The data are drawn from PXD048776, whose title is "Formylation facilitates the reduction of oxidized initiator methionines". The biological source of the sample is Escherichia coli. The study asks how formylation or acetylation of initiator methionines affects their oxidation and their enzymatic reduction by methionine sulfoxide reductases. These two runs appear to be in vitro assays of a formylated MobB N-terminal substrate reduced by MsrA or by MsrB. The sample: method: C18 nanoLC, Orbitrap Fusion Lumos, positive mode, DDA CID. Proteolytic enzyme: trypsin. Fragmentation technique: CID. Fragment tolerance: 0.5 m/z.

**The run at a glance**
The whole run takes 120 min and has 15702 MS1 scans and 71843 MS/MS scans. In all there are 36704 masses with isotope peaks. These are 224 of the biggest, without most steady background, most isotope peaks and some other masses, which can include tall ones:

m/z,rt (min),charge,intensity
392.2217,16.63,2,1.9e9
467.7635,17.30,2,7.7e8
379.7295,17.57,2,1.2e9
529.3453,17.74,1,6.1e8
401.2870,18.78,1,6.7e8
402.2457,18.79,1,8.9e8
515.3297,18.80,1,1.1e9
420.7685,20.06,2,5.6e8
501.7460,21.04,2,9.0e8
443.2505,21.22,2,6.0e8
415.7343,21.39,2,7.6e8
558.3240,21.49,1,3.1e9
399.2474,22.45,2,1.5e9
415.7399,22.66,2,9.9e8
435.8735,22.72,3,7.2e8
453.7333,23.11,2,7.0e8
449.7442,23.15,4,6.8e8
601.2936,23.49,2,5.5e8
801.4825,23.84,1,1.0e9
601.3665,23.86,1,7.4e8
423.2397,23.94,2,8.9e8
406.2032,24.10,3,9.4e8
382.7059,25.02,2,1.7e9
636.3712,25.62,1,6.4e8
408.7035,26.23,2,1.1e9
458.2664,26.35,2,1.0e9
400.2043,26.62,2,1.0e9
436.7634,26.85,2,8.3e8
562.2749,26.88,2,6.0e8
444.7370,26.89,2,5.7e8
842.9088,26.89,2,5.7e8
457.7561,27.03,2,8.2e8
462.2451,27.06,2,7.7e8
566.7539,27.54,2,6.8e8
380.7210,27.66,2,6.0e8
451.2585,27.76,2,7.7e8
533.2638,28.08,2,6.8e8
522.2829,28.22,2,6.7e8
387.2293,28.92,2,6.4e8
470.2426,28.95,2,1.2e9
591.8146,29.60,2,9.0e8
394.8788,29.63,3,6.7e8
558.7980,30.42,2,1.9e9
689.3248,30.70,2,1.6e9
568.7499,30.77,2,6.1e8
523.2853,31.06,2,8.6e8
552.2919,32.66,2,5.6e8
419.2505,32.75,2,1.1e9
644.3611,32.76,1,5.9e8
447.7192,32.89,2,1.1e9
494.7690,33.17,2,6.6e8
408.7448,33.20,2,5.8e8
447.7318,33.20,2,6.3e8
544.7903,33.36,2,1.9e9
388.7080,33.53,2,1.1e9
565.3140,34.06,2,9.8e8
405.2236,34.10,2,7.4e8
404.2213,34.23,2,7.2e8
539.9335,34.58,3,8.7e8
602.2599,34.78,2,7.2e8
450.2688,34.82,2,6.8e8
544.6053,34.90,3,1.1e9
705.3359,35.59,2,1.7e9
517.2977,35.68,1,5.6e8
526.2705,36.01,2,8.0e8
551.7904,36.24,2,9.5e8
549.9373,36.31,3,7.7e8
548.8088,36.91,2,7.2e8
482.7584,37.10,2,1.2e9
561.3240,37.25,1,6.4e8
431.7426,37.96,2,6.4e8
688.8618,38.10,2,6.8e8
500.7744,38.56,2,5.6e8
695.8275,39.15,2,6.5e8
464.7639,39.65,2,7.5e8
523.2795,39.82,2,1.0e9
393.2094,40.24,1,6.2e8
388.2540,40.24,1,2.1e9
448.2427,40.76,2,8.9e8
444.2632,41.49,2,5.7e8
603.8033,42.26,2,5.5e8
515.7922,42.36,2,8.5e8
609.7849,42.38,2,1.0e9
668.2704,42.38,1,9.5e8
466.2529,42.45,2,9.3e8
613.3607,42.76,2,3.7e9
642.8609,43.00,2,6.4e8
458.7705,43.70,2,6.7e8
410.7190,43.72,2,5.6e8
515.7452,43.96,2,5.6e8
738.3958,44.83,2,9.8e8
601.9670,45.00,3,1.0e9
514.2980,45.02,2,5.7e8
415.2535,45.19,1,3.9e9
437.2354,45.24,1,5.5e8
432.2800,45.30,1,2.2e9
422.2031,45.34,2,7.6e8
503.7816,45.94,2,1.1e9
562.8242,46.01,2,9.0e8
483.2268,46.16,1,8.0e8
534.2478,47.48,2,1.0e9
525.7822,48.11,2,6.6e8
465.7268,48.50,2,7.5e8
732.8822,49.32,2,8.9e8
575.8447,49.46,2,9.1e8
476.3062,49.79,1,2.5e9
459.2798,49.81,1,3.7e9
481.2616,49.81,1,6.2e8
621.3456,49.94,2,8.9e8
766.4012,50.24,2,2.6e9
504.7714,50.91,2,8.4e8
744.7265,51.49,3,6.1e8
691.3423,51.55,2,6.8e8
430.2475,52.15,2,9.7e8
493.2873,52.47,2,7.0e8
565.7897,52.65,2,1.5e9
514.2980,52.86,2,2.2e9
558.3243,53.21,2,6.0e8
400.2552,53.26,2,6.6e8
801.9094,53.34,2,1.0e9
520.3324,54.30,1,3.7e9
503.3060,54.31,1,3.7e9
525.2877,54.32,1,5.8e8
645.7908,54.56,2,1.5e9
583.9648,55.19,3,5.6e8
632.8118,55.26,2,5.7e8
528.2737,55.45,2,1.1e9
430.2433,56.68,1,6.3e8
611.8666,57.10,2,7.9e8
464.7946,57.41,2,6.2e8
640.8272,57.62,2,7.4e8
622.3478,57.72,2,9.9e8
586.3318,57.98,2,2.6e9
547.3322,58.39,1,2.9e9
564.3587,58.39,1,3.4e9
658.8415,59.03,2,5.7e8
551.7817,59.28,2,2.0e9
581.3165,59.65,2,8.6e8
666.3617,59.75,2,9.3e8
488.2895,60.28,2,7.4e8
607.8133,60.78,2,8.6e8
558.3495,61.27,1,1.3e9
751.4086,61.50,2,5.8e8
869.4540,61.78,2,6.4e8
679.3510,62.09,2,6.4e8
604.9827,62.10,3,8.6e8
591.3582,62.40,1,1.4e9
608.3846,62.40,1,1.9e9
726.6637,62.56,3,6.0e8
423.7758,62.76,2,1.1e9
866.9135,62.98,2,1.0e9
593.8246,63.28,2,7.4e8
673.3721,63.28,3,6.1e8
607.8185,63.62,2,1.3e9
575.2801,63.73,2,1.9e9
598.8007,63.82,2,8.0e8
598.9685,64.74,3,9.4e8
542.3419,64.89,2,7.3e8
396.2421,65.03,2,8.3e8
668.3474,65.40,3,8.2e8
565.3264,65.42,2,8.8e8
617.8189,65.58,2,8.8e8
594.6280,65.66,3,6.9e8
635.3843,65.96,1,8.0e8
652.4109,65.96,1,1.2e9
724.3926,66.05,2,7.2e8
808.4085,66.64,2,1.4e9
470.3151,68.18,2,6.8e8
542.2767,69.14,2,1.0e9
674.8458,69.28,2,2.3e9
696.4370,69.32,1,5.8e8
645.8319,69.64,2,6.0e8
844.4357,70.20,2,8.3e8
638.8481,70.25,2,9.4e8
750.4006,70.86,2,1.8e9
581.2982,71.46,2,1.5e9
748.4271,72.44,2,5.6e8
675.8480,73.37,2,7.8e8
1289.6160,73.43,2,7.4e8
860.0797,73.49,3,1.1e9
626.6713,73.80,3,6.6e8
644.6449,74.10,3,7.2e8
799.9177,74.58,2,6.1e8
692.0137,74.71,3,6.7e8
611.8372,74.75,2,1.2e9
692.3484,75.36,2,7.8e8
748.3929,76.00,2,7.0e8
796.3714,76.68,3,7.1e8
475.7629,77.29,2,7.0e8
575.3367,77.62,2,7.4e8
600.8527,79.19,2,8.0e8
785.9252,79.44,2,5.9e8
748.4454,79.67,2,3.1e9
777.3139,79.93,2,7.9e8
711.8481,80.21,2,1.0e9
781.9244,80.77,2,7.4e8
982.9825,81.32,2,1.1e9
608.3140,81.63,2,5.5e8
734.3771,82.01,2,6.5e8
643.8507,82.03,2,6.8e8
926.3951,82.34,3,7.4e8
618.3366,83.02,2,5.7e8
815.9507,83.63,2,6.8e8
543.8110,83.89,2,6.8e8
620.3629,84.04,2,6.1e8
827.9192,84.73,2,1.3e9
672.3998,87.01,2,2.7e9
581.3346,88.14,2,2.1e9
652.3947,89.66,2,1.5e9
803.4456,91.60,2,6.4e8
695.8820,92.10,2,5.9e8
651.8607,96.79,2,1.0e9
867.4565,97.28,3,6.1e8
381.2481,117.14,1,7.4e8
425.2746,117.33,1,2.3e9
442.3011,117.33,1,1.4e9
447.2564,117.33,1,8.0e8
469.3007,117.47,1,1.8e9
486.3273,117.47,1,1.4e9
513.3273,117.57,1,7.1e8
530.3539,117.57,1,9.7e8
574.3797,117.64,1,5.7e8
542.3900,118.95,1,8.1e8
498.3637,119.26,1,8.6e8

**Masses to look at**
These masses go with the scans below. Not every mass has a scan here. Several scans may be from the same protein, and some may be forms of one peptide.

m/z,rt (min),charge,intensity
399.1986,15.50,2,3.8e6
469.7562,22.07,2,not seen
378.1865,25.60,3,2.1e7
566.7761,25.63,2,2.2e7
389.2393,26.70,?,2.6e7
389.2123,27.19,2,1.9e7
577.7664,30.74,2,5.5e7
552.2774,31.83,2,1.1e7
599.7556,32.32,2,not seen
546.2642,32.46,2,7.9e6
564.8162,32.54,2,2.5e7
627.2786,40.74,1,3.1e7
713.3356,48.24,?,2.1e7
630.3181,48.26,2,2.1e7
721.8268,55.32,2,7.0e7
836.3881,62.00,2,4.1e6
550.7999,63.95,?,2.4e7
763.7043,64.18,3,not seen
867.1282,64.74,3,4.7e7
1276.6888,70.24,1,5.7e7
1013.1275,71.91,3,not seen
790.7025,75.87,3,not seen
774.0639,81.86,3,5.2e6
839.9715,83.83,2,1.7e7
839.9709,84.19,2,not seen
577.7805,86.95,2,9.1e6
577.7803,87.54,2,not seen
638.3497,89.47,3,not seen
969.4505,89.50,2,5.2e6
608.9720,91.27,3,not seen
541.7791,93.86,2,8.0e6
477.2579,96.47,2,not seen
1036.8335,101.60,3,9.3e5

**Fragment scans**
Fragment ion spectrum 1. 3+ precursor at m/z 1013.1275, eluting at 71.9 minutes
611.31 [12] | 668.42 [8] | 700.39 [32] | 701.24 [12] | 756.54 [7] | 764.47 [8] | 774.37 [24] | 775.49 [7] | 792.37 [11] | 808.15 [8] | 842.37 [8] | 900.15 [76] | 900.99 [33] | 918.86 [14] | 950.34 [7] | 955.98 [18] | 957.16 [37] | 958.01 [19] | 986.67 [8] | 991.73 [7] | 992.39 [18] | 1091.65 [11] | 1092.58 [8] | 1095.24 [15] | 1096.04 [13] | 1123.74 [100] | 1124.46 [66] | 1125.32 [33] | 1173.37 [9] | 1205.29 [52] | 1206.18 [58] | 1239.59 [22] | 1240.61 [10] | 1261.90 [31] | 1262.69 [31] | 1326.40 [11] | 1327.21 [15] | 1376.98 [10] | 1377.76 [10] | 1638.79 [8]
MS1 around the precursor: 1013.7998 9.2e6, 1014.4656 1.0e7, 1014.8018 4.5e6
Proposed peptide: TALTELYGM(ox)ENPSSQPM(diox)AELWMGAHPK
ID confidence: 15%
Could also be: TALTELYGM(ox)ENPSSQPMAELWM(diox)GAHPK 10%; TALTELYGM(ox)ENPSSQPMAELW(diox)MGAHPK 10%
These differ only in where the modification sits.
Protein: Mannose-6-phosphate isomerase (manA, P00946), if the peptide is right
Assigned peaks (first sequence): 611.31 b6-H2O; 700.39 y12++; 764.47 y13++; 774.37 b7-H2O; 775.49 b7-H2O M+1; 792.37 b7; 808.15 y14++; 842.37 y15-H2O++; 900.15 y16++; 955.98 y25+++; 957.16 y17++; 1095.24 y19++; 1123.74 y20++; 1205.29 y21++; 1239.59 b11; 1240.61 b11 M+1; 1261.90 y22++; 1326.40 y23++; 1376.98 y24++; 1638.79 b15

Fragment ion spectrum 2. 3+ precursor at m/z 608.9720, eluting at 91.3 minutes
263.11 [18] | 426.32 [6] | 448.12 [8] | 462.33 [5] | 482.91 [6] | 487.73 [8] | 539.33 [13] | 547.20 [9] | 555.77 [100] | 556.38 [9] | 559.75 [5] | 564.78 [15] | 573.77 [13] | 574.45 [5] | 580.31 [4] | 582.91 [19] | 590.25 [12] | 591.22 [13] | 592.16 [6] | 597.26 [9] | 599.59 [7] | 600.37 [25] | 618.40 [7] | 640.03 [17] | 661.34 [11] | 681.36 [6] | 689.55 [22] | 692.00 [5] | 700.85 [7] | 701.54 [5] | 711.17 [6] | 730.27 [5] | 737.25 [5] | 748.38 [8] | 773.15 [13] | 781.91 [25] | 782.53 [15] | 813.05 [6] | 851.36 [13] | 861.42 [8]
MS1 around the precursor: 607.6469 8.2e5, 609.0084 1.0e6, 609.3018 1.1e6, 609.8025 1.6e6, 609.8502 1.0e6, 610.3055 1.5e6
Proposed peptide: LSELFASLLNM(ox)QGEEK
ID confidence: 99%
Protein: Mannose-6-phosphate isomerase (manA, P00946)
Assigned peaks: 462.33 y4; 482.91 y8++; 487.73 b9++; 539.33 y9++; 573.77 y10-H2O++; 582.91 y10++; 590.25 y5 or b5; 661.34 b6; 692.00 y12++; 730.27 b7-H2O; 737.25 y6; 813.05 y14++; 851.36 y7; 861.42 b8

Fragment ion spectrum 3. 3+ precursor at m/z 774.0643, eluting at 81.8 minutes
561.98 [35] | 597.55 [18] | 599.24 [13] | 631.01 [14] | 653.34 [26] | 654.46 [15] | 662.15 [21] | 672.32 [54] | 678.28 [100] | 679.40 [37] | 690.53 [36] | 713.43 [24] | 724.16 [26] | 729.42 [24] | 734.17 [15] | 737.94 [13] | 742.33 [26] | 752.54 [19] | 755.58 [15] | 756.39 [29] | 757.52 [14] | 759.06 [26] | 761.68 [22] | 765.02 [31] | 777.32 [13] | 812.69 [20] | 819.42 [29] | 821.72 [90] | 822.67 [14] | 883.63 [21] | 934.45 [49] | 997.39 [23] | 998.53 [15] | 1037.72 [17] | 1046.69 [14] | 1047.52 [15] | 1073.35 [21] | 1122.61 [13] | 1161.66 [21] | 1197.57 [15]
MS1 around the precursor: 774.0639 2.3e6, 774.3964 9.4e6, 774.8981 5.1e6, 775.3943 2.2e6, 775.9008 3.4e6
Proposed peptide: unknown

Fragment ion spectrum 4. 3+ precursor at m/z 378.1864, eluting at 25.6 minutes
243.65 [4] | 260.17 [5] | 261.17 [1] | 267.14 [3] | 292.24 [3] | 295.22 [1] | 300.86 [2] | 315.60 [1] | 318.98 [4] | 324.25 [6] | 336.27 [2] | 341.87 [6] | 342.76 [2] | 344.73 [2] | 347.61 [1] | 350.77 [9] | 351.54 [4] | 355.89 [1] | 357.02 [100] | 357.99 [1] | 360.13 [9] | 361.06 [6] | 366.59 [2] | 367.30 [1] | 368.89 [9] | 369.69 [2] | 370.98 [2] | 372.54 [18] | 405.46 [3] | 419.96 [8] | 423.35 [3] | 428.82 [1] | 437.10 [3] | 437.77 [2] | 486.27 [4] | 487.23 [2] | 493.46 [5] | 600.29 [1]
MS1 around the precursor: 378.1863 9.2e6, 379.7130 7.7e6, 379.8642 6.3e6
Proposed peptide: M(ox)FTHNPELK
ID confidence: 99%
Protein: Flavohemoprotein (hmp, Q7ABK6)
Assigned peaks: 243.65 y4++; 260.17 y2; 300.86 y5++; 324.25 b5++; 360.13 y6-H2O++; 419.96 y7++; 486.27 y4

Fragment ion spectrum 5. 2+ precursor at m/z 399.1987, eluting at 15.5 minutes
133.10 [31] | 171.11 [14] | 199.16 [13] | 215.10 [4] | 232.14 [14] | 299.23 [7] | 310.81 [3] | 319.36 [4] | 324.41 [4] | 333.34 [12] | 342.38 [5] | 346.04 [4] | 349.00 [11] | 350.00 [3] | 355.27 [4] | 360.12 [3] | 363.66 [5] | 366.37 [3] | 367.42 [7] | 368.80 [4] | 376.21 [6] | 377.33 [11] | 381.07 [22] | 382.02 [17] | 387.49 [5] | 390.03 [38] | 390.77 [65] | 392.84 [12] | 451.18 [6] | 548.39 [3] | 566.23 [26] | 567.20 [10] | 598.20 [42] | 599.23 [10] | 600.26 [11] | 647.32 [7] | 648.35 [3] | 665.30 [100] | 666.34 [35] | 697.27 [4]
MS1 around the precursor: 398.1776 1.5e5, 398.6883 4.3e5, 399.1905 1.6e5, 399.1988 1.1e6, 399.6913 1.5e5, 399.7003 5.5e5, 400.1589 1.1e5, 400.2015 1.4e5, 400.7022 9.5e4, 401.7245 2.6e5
Proposed peptide: AGHTAQVN
ID confidence: 99%
Protein: Flavohemoprotein (hmp, Q7ABK6)
Assigned peaks: 133.10 y1; 215.10 y2-NH3; 232.14 y2; 333.34 b7++; 360.12 y3; 363.66 y7++; 390.03 parent-H2O++; 548.39 b6-H2O; 566.23 b6; 567.20 b6 M+1; 647.32 b7-H2O; 665.30 b7; 666.34 b7 M+1

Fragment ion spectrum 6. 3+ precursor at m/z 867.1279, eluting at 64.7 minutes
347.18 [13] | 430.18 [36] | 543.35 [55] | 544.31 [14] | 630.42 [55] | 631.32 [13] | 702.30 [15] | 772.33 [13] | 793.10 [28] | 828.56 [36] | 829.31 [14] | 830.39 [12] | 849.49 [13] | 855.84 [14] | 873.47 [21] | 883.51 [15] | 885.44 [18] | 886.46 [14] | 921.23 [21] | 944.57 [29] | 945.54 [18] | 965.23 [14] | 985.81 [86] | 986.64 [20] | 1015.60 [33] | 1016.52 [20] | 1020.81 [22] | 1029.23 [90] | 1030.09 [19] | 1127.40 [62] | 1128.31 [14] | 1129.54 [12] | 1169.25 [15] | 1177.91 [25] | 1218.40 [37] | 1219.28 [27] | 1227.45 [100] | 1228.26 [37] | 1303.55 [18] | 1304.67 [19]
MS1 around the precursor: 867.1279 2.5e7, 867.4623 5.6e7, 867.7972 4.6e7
Proposed peptide: GSQQLQLKPGESAFIAANESPVTVK
ID confidence: 99%
Protein: Mannose-6-phosphate isomerase (manA, P00946)
Assigned peaks: 347.18 y3; 543.35 y5; 544.31 y5 M+1; 630.42 y6; 631.32 y6 M+1; 793.10 b15++; 828.56 b16++; 873.47 y8; 883.51 b8; 921.23 b18++; 944.57 y9; 945.54 y9 M+1; 985.81 b19++; 1015.60 y10; 1016.52 y10 M+1; 1029.23 b20++; 1127.40 b22++; 1177.91 b23++; 1218.40 b24-H2O++; 1227.45 b24++

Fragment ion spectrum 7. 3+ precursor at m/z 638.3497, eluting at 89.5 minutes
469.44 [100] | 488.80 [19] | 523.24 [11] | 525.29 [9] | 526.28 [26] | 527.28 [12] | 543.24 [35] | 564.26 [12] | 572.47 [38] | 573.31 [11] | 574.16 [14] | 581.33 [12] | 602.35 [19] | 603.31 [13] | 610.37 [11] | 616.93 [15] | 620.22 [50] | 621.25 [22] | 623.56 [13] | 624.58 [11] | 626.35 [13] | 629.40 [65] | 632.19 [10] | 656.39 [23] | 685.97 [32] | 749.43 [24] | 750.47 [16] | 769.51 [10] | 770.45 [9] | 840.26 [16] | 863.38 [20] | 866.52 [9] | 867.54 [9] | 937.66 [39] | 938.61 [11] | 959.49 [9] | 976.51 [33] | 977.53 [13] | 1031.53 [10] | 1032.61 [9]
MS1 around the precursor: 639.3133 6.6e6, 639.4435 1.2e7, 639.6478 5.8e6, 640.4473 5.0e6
Proposed peptide: AYASNIENLPALLPAVEK
ID confidence: 90%
Protein: Flavohemoprotein (hmp, Q7ABK6)
Assigned peaks: 469.44 y9++; 488.80 b9++; 525.29 y5-H2O; 526.28 y5-NH3 or y10++; 543.24 y5; 602.35 b6-H2O; 620.22 b6; 621.25 b6 M+1; 629.40 b12++; 656.39 y6; 685.97 b13++; 749.43 b7; 769.51 y7; 840.26 y16++ or y8; 863.38 b8; 937.66 y9; 938.61 y9 M+1; 976.51 b9; 977.53 b9 M+1

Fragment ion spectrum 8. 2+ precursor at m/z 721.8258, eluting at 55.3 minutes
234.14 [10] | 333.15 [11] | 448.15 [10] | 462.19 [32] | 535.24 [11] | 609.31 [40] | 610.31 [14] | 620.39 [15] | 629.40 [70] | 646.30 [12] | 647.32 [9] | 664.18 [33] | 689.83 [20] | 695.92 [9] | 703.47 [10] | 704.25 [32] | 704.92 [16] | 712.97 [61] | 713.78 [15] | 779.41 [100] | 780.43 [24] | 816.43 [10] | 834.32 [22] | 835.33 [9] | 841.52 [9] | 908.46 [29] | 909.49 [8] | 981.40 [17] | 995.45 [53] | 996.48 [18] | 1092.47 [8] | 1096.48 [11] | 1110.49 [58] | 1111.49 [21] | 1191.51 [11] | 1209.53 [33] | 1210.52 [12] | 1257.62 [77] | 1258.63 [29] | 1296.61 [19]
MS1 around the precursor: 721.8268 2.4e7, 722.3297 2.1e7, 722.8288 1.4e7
Proposed peptide: GQFDSEGLM(ox)DLSK
ID confidence: 99%
Protein: Flavohemoprotein (hmp, Q7ABK6)
Assigned peaks: 234.14 y2; 333.15 b3; 448.15 b4; 462.19 y4; 535.24 b5; 609.31 y5; 610.31 y5 M+1; 620.39 y11-H2O++; 629.40 y11++; 646.30 b6-H2O; 664.18 b6; 704.25 b7-NH3; 712.97 parent-H2O++; 779.41 y7; 780.43 y7 M+1; 816.43 b8-H2O; 834.32 b8; 835.33 b8 M+1; 908.46 y8; 909.49 y8 M+1; 981.40 b9; 995.45 y9; 996.48 y9 M+1; 1092.47 y10-H2O; 1096.48 b10; 1110.49 y10; 1111.49 y10 M+1; 1191.51 b11-H2O; 1209.53 b11; 1210.52 b11 M+1; 1257.62 y11; 1258.63 y11 M+1; 1296.61 b12

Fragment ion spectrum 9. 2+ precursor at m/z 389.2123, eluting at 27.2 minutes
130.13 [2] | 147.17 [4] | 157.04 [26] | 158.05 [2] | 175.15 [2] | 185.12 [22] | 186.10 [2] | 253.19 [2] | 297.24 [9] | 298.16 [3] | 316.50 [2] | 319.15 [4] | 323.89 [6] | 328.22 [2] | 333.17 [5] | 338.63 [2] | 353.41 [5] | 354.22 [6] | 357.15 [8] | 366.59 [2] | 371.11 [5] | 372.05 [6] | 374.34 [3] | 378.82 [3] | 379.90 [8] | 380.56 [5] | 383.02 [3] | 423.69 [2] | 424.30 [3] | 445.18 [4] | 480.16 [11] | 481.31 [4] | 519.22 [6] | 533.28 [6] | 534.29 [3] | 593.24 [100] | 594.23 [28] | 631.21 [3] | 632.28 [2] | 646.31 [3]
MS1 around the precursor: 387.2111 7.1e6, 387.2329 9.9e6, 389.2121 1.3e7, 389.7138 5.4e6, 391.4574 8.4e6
Proposed peptide: ALLM(ox)GEK
ID confidence: 98%
Protein: Multiphosphoryl transfer protein (fruB, P69812)
Assigned peaks: 130.13 y1-NH3; 147.17 y1; 157.04 a2; 185.12 b2; 297.24 y5++; 333.17 y3; 445.18 b4; 480.16 y4; 481.31 y4 M+1; 593.24 y5; 594.23 y5 M+1; 631.21 b6

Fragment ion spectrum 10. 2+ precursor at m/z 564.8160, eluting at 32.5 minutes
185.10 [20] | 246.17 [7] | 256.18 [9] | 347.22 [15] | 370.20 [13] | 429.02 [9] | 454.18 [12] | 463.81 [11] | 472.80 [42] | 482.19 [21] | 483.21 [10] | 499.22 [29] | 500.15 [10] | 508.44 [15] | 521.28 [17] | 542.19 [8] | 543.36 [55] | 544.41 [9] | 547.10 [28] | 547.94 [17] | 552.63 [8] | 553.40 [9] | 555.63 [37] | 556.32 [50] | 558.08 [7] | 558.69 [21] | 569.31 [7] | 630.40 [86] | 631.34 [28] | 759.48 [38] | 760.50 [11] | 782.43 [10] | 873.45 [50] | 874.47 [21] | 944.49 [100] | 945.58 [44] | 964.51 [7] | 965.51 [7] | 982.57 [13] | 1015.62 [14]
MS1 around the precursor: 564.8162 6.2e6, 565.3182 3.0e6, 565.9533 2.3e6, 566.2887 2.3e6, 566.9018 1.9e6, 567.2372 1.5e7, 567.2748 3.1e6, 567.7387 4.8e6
Against scan 6, this peptide measures about 1470.74 Da lighter. The peaks in common include scan 6's y3, y5, y6, y8, y9 and y10.
Proposed peptide: IAANESPVTVK
ID confidence: 99%
Protein: Mannose-6-phosphate isomerase (manA, P00946)
Assigned peaks: 185.10 b2; 246.17 y2; 256.18 b3; 347.22 y3; 370.20 b4; 463.81 y9-H2O++; 472.80 y9++; 482.19 b5-NH3; 499.22 b5; 500.15 b5 M+1; 508.44 y10++; 543.36 y5; 544.41 y5 M+1; 555.63 parent-H2O++; 569.31 b6-NH3; 630.40 y6; 631.34 y6 M+1; 759.48 y7; 760.50 y7 M+1; 782.43 b8; 873.45 y8; 874.47 y8 M+1; 944.49 y9; 945.58 y9 M+1; 964.51 b10-H2O; 982.57 b10; 1015.62 y10

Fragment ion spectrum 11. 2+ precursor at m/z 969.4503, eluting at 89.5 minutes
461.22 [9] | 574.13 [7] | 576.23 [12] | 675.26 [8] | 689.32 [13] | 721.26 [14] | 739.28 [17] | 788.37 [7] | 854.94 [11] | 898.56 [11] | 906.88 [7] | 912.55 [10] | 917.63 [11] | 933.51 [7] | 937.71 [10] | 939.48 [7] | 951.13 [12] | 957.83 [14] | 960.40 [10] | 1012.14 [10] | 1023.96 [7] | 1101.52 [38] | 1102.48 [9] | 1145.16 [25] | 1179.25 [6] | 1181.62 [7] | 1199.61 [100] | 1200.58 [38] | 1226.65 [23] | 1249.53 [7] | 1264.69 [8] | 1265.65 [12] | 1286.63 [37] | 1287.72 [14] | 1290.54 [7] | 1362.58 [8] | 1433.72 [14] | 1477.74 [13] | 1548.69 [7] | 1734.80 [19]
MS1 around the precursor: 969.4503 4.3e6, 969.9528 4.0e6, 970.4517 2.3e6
Proposed peptide: LDEM(ox)FSPGQEVLDAWGK
ID confidence: 99%
Protein: Flavohemoprotein (hmp, Q7ABK6)
Assigned peaks: 461.22 y4; 576.23 y5; 689.32 y6; 721.26 b6-H2O; 739.28 b6; 788.37 y7; 917.63 y8; 960.40 parent-H2O++; 1181.62 y11-H2O; 1199.61 y11; 1200.58 y11 M+1; 1249.53 b11; 1286.63 y12; 1287.72 y12 M+1; 1362.58 b12; 1433.72 y13; 1477.74 b13; 1548.69 b14; 1734.80 b15

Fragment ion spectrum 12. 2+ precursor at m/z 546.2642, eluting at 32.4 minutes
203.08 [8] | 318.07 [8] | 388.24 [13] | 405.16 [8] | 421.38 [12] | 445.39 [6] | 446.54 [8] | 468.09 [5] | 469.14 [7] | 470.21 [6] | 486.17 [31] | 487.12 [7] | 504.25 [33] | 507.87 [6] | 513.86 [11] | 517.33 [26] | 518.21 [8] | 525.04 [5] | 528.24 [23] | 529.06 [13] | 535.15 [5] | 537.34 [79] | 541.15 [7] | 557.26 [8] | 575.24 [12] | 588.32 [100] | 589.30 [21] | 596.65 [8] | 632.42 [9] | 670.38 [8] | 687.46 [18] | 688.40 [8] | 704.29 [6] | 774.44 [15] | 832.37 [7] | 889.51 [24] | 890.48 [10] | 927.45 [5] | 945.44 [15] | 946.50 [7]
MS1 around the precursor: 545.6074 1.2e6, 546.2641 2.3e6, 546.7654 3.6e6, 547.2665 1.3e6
Proposed peptide: SDDSVAEQLK
ID confidence: 99%
Protein: Multiphosphoryl transfer protein (fruB, P69812)
Assigned peaks: 203.08 b2; 318.07 b3; 388.24 y3; 405.16 b4; 445.39 y8++; 486.17 b5-H2O; 487.12 b5-H2O M+1; 504.25 b5; 517.33 y4; 518.21 y4 M+1; 537.34 parent-H2O++; 557.26 b6-H2O; 575.24 b6; 588.32 y5; 589.30 y5 M+1; 670.38 y6-NH3; 687.46 y6; 688.40 y6 M+1; 704.29 b7; 774.44 y7; 832.37 b8; 889.51 y8; 890.48 y8 M+1; 927.45 b9-H2O; 945.44 b9; 946.50 b9 M+1

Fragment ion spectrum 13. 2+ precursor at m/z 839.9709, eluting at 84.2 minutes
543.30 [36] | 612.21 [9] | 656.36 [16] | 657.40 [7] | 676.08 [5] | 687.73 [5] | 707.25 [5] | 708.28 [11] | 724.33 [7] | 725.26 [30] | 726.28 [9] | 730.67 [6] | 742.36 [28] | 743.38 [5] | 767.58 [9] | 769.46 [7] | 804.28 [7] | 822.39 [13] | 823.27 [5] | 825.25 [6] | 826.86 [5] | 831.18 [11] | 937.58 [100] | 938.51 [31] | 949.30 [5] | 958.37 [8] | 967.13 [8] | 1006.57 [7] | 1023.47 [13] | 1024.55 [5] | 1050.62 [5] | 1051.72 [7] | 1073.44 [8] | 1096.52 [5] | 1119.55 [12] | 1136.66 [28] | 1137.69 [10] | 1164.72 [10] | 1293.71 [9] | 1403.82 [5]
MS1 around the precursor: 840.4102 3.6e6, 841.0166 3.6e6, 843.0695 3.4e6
Relative to scan 7, the neutral mass is about 234.10 Da lighter. Recurring here: scan 7's y5, y6, y7 and y9. Moved by the same mass: that scan's b9 to 742.36 (b7 here).
Proposed peptide: ASNIENLPALLPAVEK
ID confidence: 99%
Protein: Flavohemoprotein (hmp, Q7ABK6)
Assigned peaks: 543.30 y5; 612.21 b6-NH3; 656.36 y6; 657.40 y6 M+1; 724.33 b7-H2O; 725.26 b7-NH3; 726.28 b7-NH3 M+1; 742.36 b7; 743.38 b7 M+1; 769.46 y7; 822.39 b8-NH3; 823.27 b8-NH3 M+1; 831.18 parent-H2O++; 937.58 y9; 938.51 y9 M+1; 1006.57 b10-NH3; 1023.47 b10; 1024.55 b10 M+1; 1050.62 y10; 1119.55 b11-NH3; 1136.66 b11; 1137.69 b11 M+1; 1164.72 y11; 1293.71 y12; 1403.82 b14

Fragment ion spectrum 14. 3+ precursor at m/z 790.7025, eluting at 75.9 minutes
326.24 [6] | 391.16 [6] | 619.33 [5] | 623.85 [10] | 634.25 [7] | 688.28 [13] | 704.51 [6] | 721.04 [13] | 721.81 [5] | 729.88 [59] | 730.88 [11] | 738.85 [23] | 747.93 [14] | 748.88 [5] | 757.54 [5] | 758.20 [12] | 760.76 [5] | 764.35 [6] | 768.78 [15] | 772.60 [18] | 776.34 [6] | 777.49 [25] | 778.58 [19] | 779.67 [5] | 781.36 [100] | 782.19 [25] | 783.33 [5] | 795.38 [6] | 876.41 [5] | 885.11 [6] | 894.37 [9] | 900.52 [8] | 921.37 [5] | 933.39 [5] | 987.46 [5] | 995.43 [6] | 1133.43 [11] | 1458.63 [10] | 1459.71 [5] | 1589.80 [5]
Proposed peptide: EDNIEM(ox)QGTVLETLPNTM(ox)FR
ID confidence: 90%
Protein: Translation initiation factor IF-1 (infA, P69224)
Assigned peaks: 391.16 y6++; 619.33 y10++; 623.85 b11++; 688.28 b12++; 729.88 b13-H2O++; 738.85 b13++ or y13-H2O++; 747.93 y13++; 764.35 y6-NH3; 781.36 y6; 782.19 y6 M+1; 795.38 b14++; 894.37 y7; 933.39 b8; 995.43 y8; 1133.43 b10; 1458.63 b13-H2O; 1459.71 b13-H2O M+1; 1589.80 b14

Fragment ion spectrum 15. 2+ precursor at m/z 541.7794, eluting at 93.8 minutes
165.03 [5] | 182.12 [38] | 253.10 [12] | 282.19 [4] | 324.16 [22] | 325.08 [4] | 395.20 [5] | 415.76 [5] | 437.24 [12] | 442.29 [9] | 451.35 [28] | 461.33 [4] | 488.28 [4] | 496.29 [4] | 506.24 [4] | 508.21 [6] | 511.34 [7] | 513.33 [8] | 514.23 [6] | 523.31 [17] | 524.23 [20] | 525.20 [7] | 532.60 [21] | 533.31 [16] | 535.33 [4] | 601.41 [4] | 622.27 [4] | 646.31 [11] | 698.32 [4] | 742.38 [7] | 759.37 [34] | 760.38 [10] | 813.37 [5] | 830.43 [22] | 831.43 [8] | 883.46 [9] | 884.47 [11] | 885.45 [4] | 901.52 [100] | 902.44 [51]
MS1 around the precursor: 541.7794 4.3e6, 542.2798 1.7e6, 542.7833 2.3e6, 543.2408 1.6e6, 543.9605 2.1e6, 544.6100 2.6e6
Proposed peptide: EALFNAIAAY
ID confidence: 99%
Protein: Flavohemoprotein (hmp, Q7ABK6)
Assigned peaks: 165.03 y1-NH3; 182.12 y1; 253.10 y2; 324.16 y3; 437.24 y4; 461.33 b4; 508.21 y5; 532.60 parent-H2O++; 622.27 y6; 646.31 b6; 742.38 b7-NH3; 759.37 b7; 760.38 b7 M+1; 813.37 b8-NH3; 830.43 b8; 831.43 b8 M+1; 883.46 b9-H2O; 884.47 b9-NH3; 885.45 b9-NH3 M+1; 901.52 b9; 902.44 b9 M+1

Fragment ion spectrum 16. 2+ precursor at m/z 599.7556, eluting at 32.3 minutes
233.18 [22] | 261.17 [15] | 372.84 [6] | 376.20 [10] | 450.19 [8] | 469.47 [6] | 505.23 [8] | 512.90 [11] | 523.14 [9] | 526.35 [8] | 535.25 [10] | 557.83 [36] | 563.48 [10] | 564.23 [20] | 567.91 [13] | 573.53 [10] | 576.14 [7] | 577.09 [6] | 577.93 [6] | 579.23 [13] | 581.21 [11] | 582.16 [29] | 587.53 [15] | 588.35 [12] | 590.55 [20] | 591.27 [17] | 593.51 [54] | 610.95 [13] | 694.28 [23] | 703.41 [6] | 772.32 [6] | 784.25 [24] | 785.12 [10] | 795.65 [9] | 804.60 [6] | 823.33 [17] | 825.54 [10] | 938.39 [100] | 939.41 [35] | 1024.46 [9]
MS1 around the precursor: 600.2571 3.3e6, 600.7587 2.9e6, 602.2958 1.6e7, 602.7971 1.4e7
Proposed peptide: FLDEDEM(ox)QR
ID confidence: 99%
Protein: Mechanosensing system component YbdG (ybdG, P0AAT4)
Assigned peaks: 233.18 a2; 261.17 b2; 376.20 b3; 450.19 y3; 505.23 b4; 526.35 y8++; 579.23 y4; 694.28 y5; 823.33 y6; 938.39 y7; 939.41 y7 M+1; 1024.46 b8

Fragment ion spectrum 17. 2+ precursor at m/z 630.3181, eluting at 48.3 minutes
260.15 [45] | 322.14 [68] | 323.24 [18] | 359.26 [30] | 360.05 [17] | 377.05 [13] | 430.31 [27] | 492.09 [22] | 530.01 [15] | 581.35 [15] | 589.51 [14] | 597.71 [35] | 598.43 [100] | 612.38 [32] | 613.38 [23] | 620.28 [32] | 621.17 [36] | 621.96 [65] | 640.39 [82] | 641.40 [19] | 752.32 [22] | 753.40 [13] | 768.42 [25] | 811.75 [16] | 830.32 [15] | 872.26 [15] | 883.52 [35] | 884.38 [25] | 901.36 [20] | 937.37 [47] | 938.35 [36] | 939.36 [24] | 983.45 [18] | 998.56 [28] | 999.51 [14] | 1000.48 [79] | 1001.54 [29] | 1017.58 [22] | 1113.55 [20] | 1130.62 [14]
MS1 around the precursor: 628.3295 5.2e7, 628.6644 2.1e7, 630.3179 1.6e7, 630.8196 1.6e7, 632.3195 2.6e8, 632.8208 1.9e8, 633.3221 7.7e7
Proposed peptide: M(ox)NDDQPIAVLK
ID confidence: 99%
Protein: Multiphosphoryl transfer protein (fruB, P69812)
Assigned peaks: 260.15 y2; 359.26 y3; 377.05 b3; 430.31 y4; 492.09 b4; 620.28 b5; 621.17 parent-H2O++; 640.39 y6; 641.40 y6 M+1; 768.42 y7; 830.32 b7; 883.52 y8; 901.36 b8; 983.45 b9-NH3; 998.56 y9; 999.51 y9 M+1; 1000.48 b9; 1001.54 b9 M+1; 1113.55 b10

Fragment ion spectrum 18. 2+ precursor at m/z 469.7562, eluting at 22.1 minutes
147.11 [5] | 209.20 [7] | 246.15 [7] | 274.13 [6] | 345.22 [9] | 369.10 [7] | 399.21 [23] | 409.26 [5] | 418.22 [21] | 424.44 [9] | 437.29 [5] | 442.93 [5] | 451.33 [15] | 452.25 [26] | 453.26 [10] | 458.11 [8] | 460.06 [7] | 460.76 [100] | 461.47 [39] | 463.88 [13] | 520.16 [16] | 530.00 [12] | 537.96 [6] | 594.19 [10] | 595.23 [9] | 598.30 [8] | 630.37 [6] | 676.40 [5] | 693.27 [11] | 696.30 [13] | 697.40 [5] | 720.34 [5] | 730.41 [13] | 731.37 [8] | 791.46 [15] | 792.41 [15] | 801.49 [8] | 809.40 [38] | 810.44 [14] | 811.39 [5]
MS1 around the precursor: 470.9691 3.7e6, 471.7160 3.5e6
Proposed peptide: HANVGDVVK
ID confidence: 99%
Protein: Flavohemoprotein (hmp, Q7ABK6)
Assigned peaks: 147.11 y1; 209.20 b2; 246.15 y2; 345.22 y3; 460.76 parent-H2O++; 594.19 b6; 598.30 y6-H2O; 676.40 b7-NH3; 693.27 b7; 730.41 y7; 731.37 y7 M+1; 792.41 b8; 801.49 y8

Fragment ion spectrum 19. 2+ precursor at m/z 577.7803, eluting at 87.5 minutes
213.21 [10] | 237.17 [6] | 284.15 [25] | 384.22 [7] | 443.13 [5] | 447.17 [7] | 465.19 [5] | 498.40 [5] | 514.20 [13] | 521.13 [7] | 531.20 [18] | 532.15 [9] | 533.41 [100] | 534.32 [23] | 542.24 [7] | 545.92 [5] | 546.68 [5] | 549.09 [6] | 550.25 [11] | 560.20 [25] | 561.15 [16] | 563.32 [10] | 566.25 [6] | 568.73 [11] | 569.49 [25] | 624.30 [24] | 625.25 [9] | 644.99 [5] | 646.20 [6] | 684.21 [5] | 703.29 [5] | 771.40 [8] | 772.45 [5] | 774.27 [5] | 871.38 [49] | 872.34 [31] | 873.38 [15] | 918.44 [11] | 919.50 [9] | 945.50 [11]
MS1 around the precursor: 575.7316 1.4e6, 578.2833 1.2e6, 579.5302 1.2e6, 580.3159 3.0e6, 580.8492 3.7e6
Proposed peptide: LVAPAGDFFM(ox)A
ID confidence: 99%
Protein: Flavohemoprotein (hmp, Q7ABK6)
Assigned peaks: 213.21 b2; 237.17 y2; 284.15 b3; 384.22 y3; 514.20 y4-NH3; 531.20 y4; 568.73 parent-H2O++; 624.30 b7; 625.25 b7 M+1; 646.20 y5; 703.29 y6; 771.40 b8; 774.27 y7; 871.38 y8; 872.34 y8 M+1; 918.44 b9

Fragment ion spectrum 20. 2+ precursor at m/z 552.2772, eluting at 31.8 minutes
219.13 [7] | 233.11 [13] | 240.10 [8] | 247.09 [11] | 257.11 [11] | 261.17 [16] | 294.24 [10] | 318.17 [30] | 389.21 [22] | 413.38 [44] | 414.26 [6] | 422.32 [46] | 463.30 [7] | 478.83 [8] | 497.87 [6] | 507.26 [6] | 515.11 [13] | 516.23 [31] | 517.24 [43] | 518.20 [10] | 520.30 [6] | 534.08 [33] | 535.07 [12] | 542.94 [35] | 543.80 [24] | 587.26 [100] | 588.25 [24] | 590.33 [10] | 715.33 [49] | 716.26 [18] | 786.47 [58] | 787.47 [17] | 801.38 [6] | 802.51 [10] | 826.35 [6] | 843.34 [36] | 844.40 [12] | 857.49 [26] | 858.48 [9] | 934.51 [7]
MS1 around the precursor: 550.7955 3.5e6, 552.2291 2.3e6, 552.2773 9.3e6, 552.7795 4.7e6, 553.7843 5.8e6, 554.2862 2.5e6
Proposed peptide: FLQQPDAER
ID confidence: 99%
Protein: Mannose-6-phosphate isomerase (manA, P00946)
Assigned peaks: 233.11 a2; 261.17 b2; 294.24 y5++; 389.21 b3; 422.32 y7++; 478.83 y8++; 517.24 b4; 518.20 b4 M+1; 542.94 parent-H2O++; 587.26 y5; 588.25 y5 M+1; 715.33 y6; 716.26 y6 M+1; 826.35 y7-NH3; 843.34 y7; 844.40 y7 M+1

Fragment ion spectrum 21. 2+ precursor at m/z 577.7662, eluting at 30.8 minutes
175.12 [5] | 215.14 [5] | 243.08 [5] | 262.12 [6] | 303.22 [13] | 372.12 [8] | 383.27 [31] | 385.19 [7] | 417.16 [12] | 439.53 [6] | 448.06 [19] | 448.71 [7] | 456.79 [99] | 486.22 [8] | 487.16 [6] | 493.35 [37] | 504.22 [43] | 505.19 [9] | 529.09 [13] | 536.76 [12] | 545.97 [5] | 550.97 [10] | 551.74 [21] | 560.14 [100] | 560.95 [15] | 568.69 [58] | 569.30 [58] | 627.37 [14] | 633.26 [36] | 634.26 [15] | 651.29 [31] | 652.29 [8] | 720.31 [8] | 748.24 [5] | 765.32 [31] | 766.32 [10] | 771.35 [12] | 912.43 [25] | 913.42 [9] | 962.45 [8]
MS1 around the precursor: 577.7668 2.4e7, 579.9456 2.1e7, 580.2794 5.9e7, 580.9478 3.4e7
Proposed peptide: EIFNM(ox)SNQR
ID confidence: 99%
Protein: Flavohemoprotein (hmp, Q7ABK6)
Assigned peaks: 175.12 y1; 215.14 a2; 243.08 b2; 303.22 y2; 372.12 b3-H2O; 383.27 y6++; 417.16 y3; 456.79 y7++; 504.22 y4; 505.19 y4 M+1; 568.69 parent-H2O++; 633.26 b5-H2O; 651.29 y5; 652.29 y5 M+1; 720.31 b6-H2O; 748.24 y6-NH3; 765.32 y6; 766.32 y6 M+1; 912.43 y7; 913.42 y7 M+1; 962.45 b8-H2O

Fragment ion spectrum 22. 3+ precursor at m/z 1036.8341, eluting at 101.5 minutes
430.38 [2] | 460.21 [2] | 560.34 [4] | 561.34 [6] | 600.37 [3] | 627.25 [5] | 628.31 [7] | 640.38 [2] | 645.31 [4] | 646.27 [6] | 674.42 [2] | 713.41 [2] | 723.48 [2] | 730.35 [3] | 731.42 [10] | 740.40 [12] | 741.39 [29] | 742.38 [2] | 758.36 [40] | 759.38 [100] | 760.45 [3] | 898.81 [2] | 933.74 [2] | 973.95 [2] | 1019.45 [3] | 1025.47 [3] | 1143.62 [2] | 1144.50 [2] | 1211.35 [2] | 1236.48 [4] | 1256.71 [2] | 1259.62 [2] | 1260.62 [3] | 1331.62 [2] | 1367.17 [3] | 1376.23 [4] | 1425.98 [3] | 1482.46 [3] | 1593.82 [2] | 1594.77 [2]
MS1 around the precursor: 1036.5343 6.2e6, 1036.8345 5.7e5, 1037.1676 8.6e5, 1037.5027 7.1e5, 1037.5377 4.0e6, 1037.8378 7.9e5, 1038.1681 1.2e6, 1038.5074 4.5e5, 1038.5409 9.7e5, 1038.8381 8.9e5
Proposed peptide: AANAFDVDGETAAM(ox)LVSVAM(ox)NDDQPIAVLK
ID confidence: 60%
Protein: Multiphosphoryl transfer protein (fruB, P69812), if the peptide is right
Assigned peaks: 430.38 y4; 640.38 y6; 759.38 y14++; 1259.62 y11; 1260.62 y24++

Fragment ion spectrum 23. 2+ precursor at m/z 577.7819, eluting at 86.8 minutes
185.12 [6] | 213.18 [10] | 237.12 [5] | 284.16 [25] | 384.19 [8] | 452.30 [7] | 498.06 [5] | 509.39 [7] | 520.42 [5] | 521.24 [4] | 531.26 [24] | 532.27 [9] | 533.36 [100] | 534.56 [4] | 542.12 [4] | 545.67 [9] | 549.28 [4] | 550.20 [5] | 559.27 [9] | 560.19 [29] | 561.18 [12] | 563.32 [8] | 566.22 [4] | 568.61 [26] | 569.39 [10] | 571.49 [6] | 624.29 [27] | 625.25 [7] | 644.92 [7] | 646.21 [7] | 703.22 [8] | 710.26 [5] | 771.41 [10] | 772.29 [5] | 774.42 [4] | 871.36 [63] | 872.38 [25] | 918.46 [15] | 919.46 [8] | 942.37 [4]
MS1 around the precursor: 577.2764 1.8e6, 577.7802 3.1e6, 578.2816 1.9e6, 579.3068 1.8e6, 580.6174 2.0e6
Same precursor as scan 19. Recurring here: that scan's b9, y2, y3, y4, y5, y6, y7 and y8.
Proposed peptide: LVAPAGDFFM(ox)A
ID confidence: 99%
Protein: Flavohemoprotein (hmp, Q7ABK6)
Assigned peaks: 185.12 a2; 213.18 b2; 237.12 y2; 284.16 b3; 384.19 y3; 452.30 b5; 509.39 b6; 531.26 y4; 532.27 y4 M+1; 568.61 parent-H2O++; 624.29 b7; 625.25 b7 M+1; 646.21 y5; 703.22 y6; 771.41 b8; 772.29 b8 M+1; 774.42 y7; 871.36 y8; 872.38 y8 M+1; 918.46 b9; 919.46 b9 M+1; 942.37 y9

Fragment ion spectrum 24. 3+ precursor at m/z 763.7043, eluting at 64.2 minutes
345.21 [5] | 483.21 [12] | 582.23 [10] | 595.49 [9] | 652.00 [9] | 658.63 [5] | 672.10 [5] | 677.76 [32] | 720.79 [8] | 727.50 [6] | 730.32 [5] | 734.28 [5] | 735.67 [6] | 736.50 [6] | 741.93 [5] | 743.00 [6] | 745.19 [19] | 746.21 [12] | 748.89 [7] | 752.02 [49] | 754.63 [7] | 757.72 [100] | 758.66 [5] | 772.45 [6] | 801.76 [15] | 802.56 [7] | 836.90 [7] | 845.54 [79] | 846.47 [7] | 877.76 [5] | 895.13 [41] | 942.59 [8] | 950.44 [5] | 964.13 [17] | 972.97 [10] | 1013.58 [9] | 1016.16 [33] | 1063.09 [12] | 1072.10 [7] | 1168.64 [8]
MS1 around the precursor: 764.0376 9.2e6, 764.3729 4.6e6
Proposed peptide: EEGGQVSNWLHNHANVGDVVK
ID confidence: 99%
Protein: Flavohemoprotein (hmp, Q7ABK6)
Assigned peaks: 345.21 y3; 483.21 b5-H2O; 582.23 b6-H2O; 595.49 y11++; 652.00 y12++; 677.76 y19+++; 720.79 y20+++; 730.32 y7; 745.19 y13++ or b13++; 757.72 parent-H2O+++; 801.76 y14++; 845.54 y15++; 895.13 y16++; 964.13 b18-H2O++; 972.97 b18++; 1013.58 b19-H2O++; 1016.16 y19++; 1063.09 b20-H2O++

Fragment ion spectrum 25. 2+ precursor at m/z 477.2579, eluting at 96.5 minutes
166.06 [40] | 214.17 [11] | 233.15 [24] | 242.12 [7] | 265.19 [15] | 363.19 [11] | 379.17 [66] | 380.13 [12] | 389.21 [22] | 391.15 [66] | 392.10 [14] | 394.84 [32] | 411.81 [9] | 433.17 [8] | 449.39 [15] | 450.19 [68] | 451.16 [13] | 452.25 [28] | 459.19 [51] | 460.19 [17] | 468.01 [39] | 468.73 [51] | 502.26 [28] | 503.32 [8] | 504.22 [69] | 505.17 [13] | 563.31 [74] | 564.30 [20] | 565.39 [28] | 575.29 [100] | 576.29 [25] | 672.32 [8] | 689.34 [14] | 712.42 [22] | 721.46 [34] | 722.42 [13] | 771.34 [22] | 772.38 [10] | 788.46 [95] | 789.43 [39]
Proposed peptide: AYGVLANVF
ID confidence: 99%
Protein: Flavohemoprotein (hmp, Q7ABK6)
Assigned peaks: 166.06 y1; 265.19 y2; 363.19 a4; 379.17 y3; 380.13 y3 M+1; 391.15 b4; 392.10 b4 M+1; 433.17 y4-NH3; 450.19 y4; 451.16 y4 M+1; 468.01 parent-H2O++; 504.22 b5; 505.17 b5 M+1; 563.31 y5; 564.30 y5 M+1; 575.29 b6; 576.29 b6 M+1; 672.32 b7-NH3; 689.34 b7; 771.34 b8-NH3; 772.38 b8-NH3 M+1; 788.46 b8; 789.43 b8 M+1

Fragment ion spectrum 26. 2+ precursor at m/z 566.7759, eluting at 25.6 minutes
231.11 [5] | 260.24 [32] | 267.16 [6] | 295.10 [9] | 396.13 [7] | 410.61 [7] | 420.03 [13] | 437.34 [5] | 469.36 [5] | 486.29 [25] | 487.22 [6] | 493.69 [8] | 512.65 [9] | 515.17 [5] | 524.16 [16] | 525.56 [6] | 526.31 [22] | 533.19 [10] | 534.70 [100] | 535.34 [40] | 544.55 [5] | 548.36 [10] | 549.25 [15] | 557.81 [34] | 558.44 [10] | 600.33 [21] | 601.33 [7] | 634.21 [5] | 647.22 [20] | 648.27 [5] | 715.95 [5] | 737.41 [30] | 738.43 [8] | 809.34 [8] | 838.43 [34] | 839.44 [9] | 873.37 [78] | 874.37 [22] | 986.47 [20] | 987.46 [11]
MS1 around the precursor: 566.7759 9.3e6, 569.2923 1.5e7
The same neutral mass as scan 4, at another charge and at about the same time. Recurring here: that scan's y2, y4 and y7++.
Proposed peptide: M(ox)FTHNPELK
ID confidence: 99%
Protein: Flavohemoprotein (hmp, Q7ABK6)
Assigned peaks: 260.24 y2; 267.16 a2; 295.10 b2; 396.13 b3; 420.03 y7++; 437.34 b7++; 469.36 y4-NH3; 486.29 y4; 487.22 y4 M+1; 515.17 b4-H2O; 533.19 b4; 557.81 parent-H2O++; 600.33 y5; 601.33 y5 M+1; 647.22 b5; 648.27 b5 M+1; 737.41 y6; 738.43 y6 M+1; 838.43 y7; 839.44 y7 M+1; 873.37 b7; 874.37 b7 M+1; 986.47 b8; 987.46 b8 M+1

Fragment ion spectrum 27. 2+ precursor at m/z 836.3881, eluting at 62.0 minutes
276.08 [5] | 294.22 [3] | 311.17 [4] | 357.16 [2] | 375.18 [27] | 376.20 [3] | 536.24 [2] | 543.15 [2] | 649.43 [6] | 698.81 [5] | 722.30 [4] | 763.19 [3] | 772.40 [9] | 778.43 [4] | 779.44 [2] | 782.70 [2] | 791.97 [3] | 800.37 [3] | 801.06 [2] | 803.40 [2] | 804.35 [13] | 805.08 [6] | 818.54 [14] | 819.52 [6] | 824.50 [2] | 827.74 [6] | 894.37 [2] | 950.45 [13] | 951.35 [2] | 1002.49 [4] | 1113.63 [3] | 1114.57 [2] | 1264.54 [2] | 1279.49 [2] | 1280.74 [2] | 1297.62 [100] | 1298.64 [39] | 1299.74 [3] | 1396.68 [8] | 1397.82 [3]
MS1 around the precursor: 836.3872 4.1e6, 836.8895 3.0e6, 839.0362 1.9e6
Proposed peptide: M(ox)QVPSYGDELQNFK
ID confidence: 99%
Protein: Cell division protein ZipA (zipA, Q8X492)
Assigned peaks: 276.08 b2; 294.22 y2; 357.16 b3-H2O; 375.18 b3; 376.20 b3 M+1; 536.24 y4; 698.81 y12++; 722.30 b6; 778.43 y6; 894.37 b8; 950.45 y8; 951.35 y8 M+1; 1113.63 y9; 1114.57 y9 M+1; 1264.54 b11; 1297.62 y11; 1298.64 y11 M+1; 1396.68 y12; 1397.82 y12 M+1

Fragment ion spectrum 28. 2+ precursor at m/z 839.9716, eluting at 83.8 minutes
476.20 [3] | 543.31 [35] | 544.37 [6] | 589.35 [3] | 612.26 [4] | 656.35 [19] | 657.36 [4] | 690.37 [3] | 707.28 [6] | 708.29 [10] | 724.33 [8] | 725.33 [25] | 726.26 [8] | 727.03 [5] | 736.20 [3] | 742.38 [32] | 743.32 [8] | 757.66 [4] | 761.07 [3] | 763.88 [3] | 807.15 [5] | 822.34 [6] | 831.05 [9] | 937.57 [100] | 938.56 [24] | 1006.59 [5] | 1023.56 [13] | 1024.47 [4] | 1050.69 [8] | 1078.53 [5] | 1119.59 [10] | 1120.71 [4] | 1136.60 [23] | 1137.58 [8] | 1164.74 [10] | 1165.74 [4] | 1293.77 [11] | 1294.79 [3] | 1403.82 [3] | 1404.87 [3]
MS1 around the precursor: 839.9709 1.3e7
The same precursor as scan 13 and at about the same time. Shared peaks include scan 13's b11, b14, y5, y6, y9, y10, y11 and y12.
Proposed peptide: ASNIENLPALLPAVEK
ID confidence: 99%
Protein: Flavohemoprotein (hmp, Q7ABK6)
Assigned peaks: 543.31 y5; 544.37 y5 M+1; 612.26 b6-NH3; 656.35 y6; 657.36 y6 M+1; 724.33 b7-H2O; 725.33 b7-NH3; 726.26 b7-NH3 M+1; 742.38 b7; 743.32 b7 M+1; 761.07 y14++; 822.34 b8-NH3; 831.05 parent-H2O++; 937.57 y9; 938.56 y9 M+1; 1006.59 b10-NH3; 1023.56 b10; 1024.47 b10 M+1; 1050.69 y10; 1119.59 b11-NH3; 1120.71 b11-NH3 M+1; 1136.60 b11; 1137.58 b11 M+1; 1164.74 y11; 1165.74 y11 M+1; 1293.77 y12; 1294.79 y12 M+1; 1403.82 b14; 1404.87 b14 M+1

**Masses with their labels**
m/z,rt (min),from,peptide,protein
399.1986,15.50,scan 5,AGHTAQVN,hmp
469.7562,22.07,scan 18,HANVGDVVK,hmp
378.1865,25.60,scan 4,M(ox)FTHNPELK,hmp
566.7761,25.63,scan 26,M(ox)FTHNPELK,hmp
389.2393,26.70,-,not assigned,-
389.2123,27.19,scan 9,ALLM(ox)GEK,fruB
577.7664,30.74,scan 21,EIFNM(ox)SNQR,hmp
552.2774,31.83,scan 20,FLQQPDAER,manA
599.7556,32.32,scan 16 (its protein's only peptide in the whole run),FLDEDEM(ox)QR,ybdG (rests on one peptide)
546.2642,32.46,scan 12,SDDSVAEQLK,fruB
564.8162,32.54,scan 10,IAANESPVTVK,manA
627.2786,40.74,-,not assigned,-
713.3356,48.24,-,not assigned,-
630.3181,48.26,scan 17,M(ox)NDDQPIAVLK,fruB
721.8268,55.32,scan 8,GQFDSEGLM(ox)DLSK,hmp
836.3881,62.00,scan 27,M(ox)QVPSYGDELQNFK,zipA
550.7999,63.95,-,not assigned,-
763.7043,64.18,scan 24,EEGGQVSNWLHNHANVGDVVK,hmp
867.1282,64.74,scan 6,GSQQLQLKPGESAFIAANESPVTVK,manA
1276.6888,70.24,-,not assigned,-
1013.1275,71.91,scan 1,TALTELYGM(ox)ENPSSQPM(diox)AELWMGAHPK (only a guess),"manA, if the peptide is right"
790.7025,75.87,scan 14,EDNIEM(ox)QGTVLETLPNTM(ox)FR,infA
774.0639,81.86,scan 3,not assigned,-
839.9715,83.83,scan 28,ASNIENLPALLPAVEK,hmp
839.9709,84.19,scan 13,ASNIENLPALLPAVEK,hmp
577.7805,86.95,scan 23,LVAPAGDFFM(ox)A,hmp
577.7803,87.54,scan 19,LVAPAGDFFM(ox)A,hmp
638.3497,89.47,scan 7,AYASNIENLPALLPAVEK,hmp
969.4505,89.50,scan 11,LDEM(ox)FSPGQEVLDAWGK,hmp
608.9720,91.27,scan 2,LSELFASLLNM(ox)QGEEK,manA
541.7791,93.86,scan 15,EALFNAIAAY,hmp
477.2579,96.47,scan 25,AYGVLANVF,hmp
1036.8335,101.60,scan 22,AANAFDVDGETAAM(ox)LVSVAM(ox)NDDQPIAVLK (uncertain),"fruB, if the peptide is right"

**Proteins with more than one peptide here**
- Scans 2, 6, 10 and 20: 4 peptides of Mannose-6-phosphate isomerase (manA, P00946). These scans cover residues 171-195 and 355-379 of its 391 residues. Scan 1 may belong here too.
- Scans 4, 5, 7, 8, 11, 13, 15, 18, 19, 21, 23, 24, 25, 26 and 28: 12 peptides of Flavohemoprotein (hmp, Q7ABK6). These scans cover residues 32-49, 55-80, 106-131, 224-255, 284-291 and 335-347 of its 396 residues.
- Scans 9, 12 and 17: 3 peptides of Multiphosphoryl transfer protein (fruB, P69812). These scans cover residues 118-127, 137-143 and 239-249 of its 376 residues. Scan 22 may belong here too.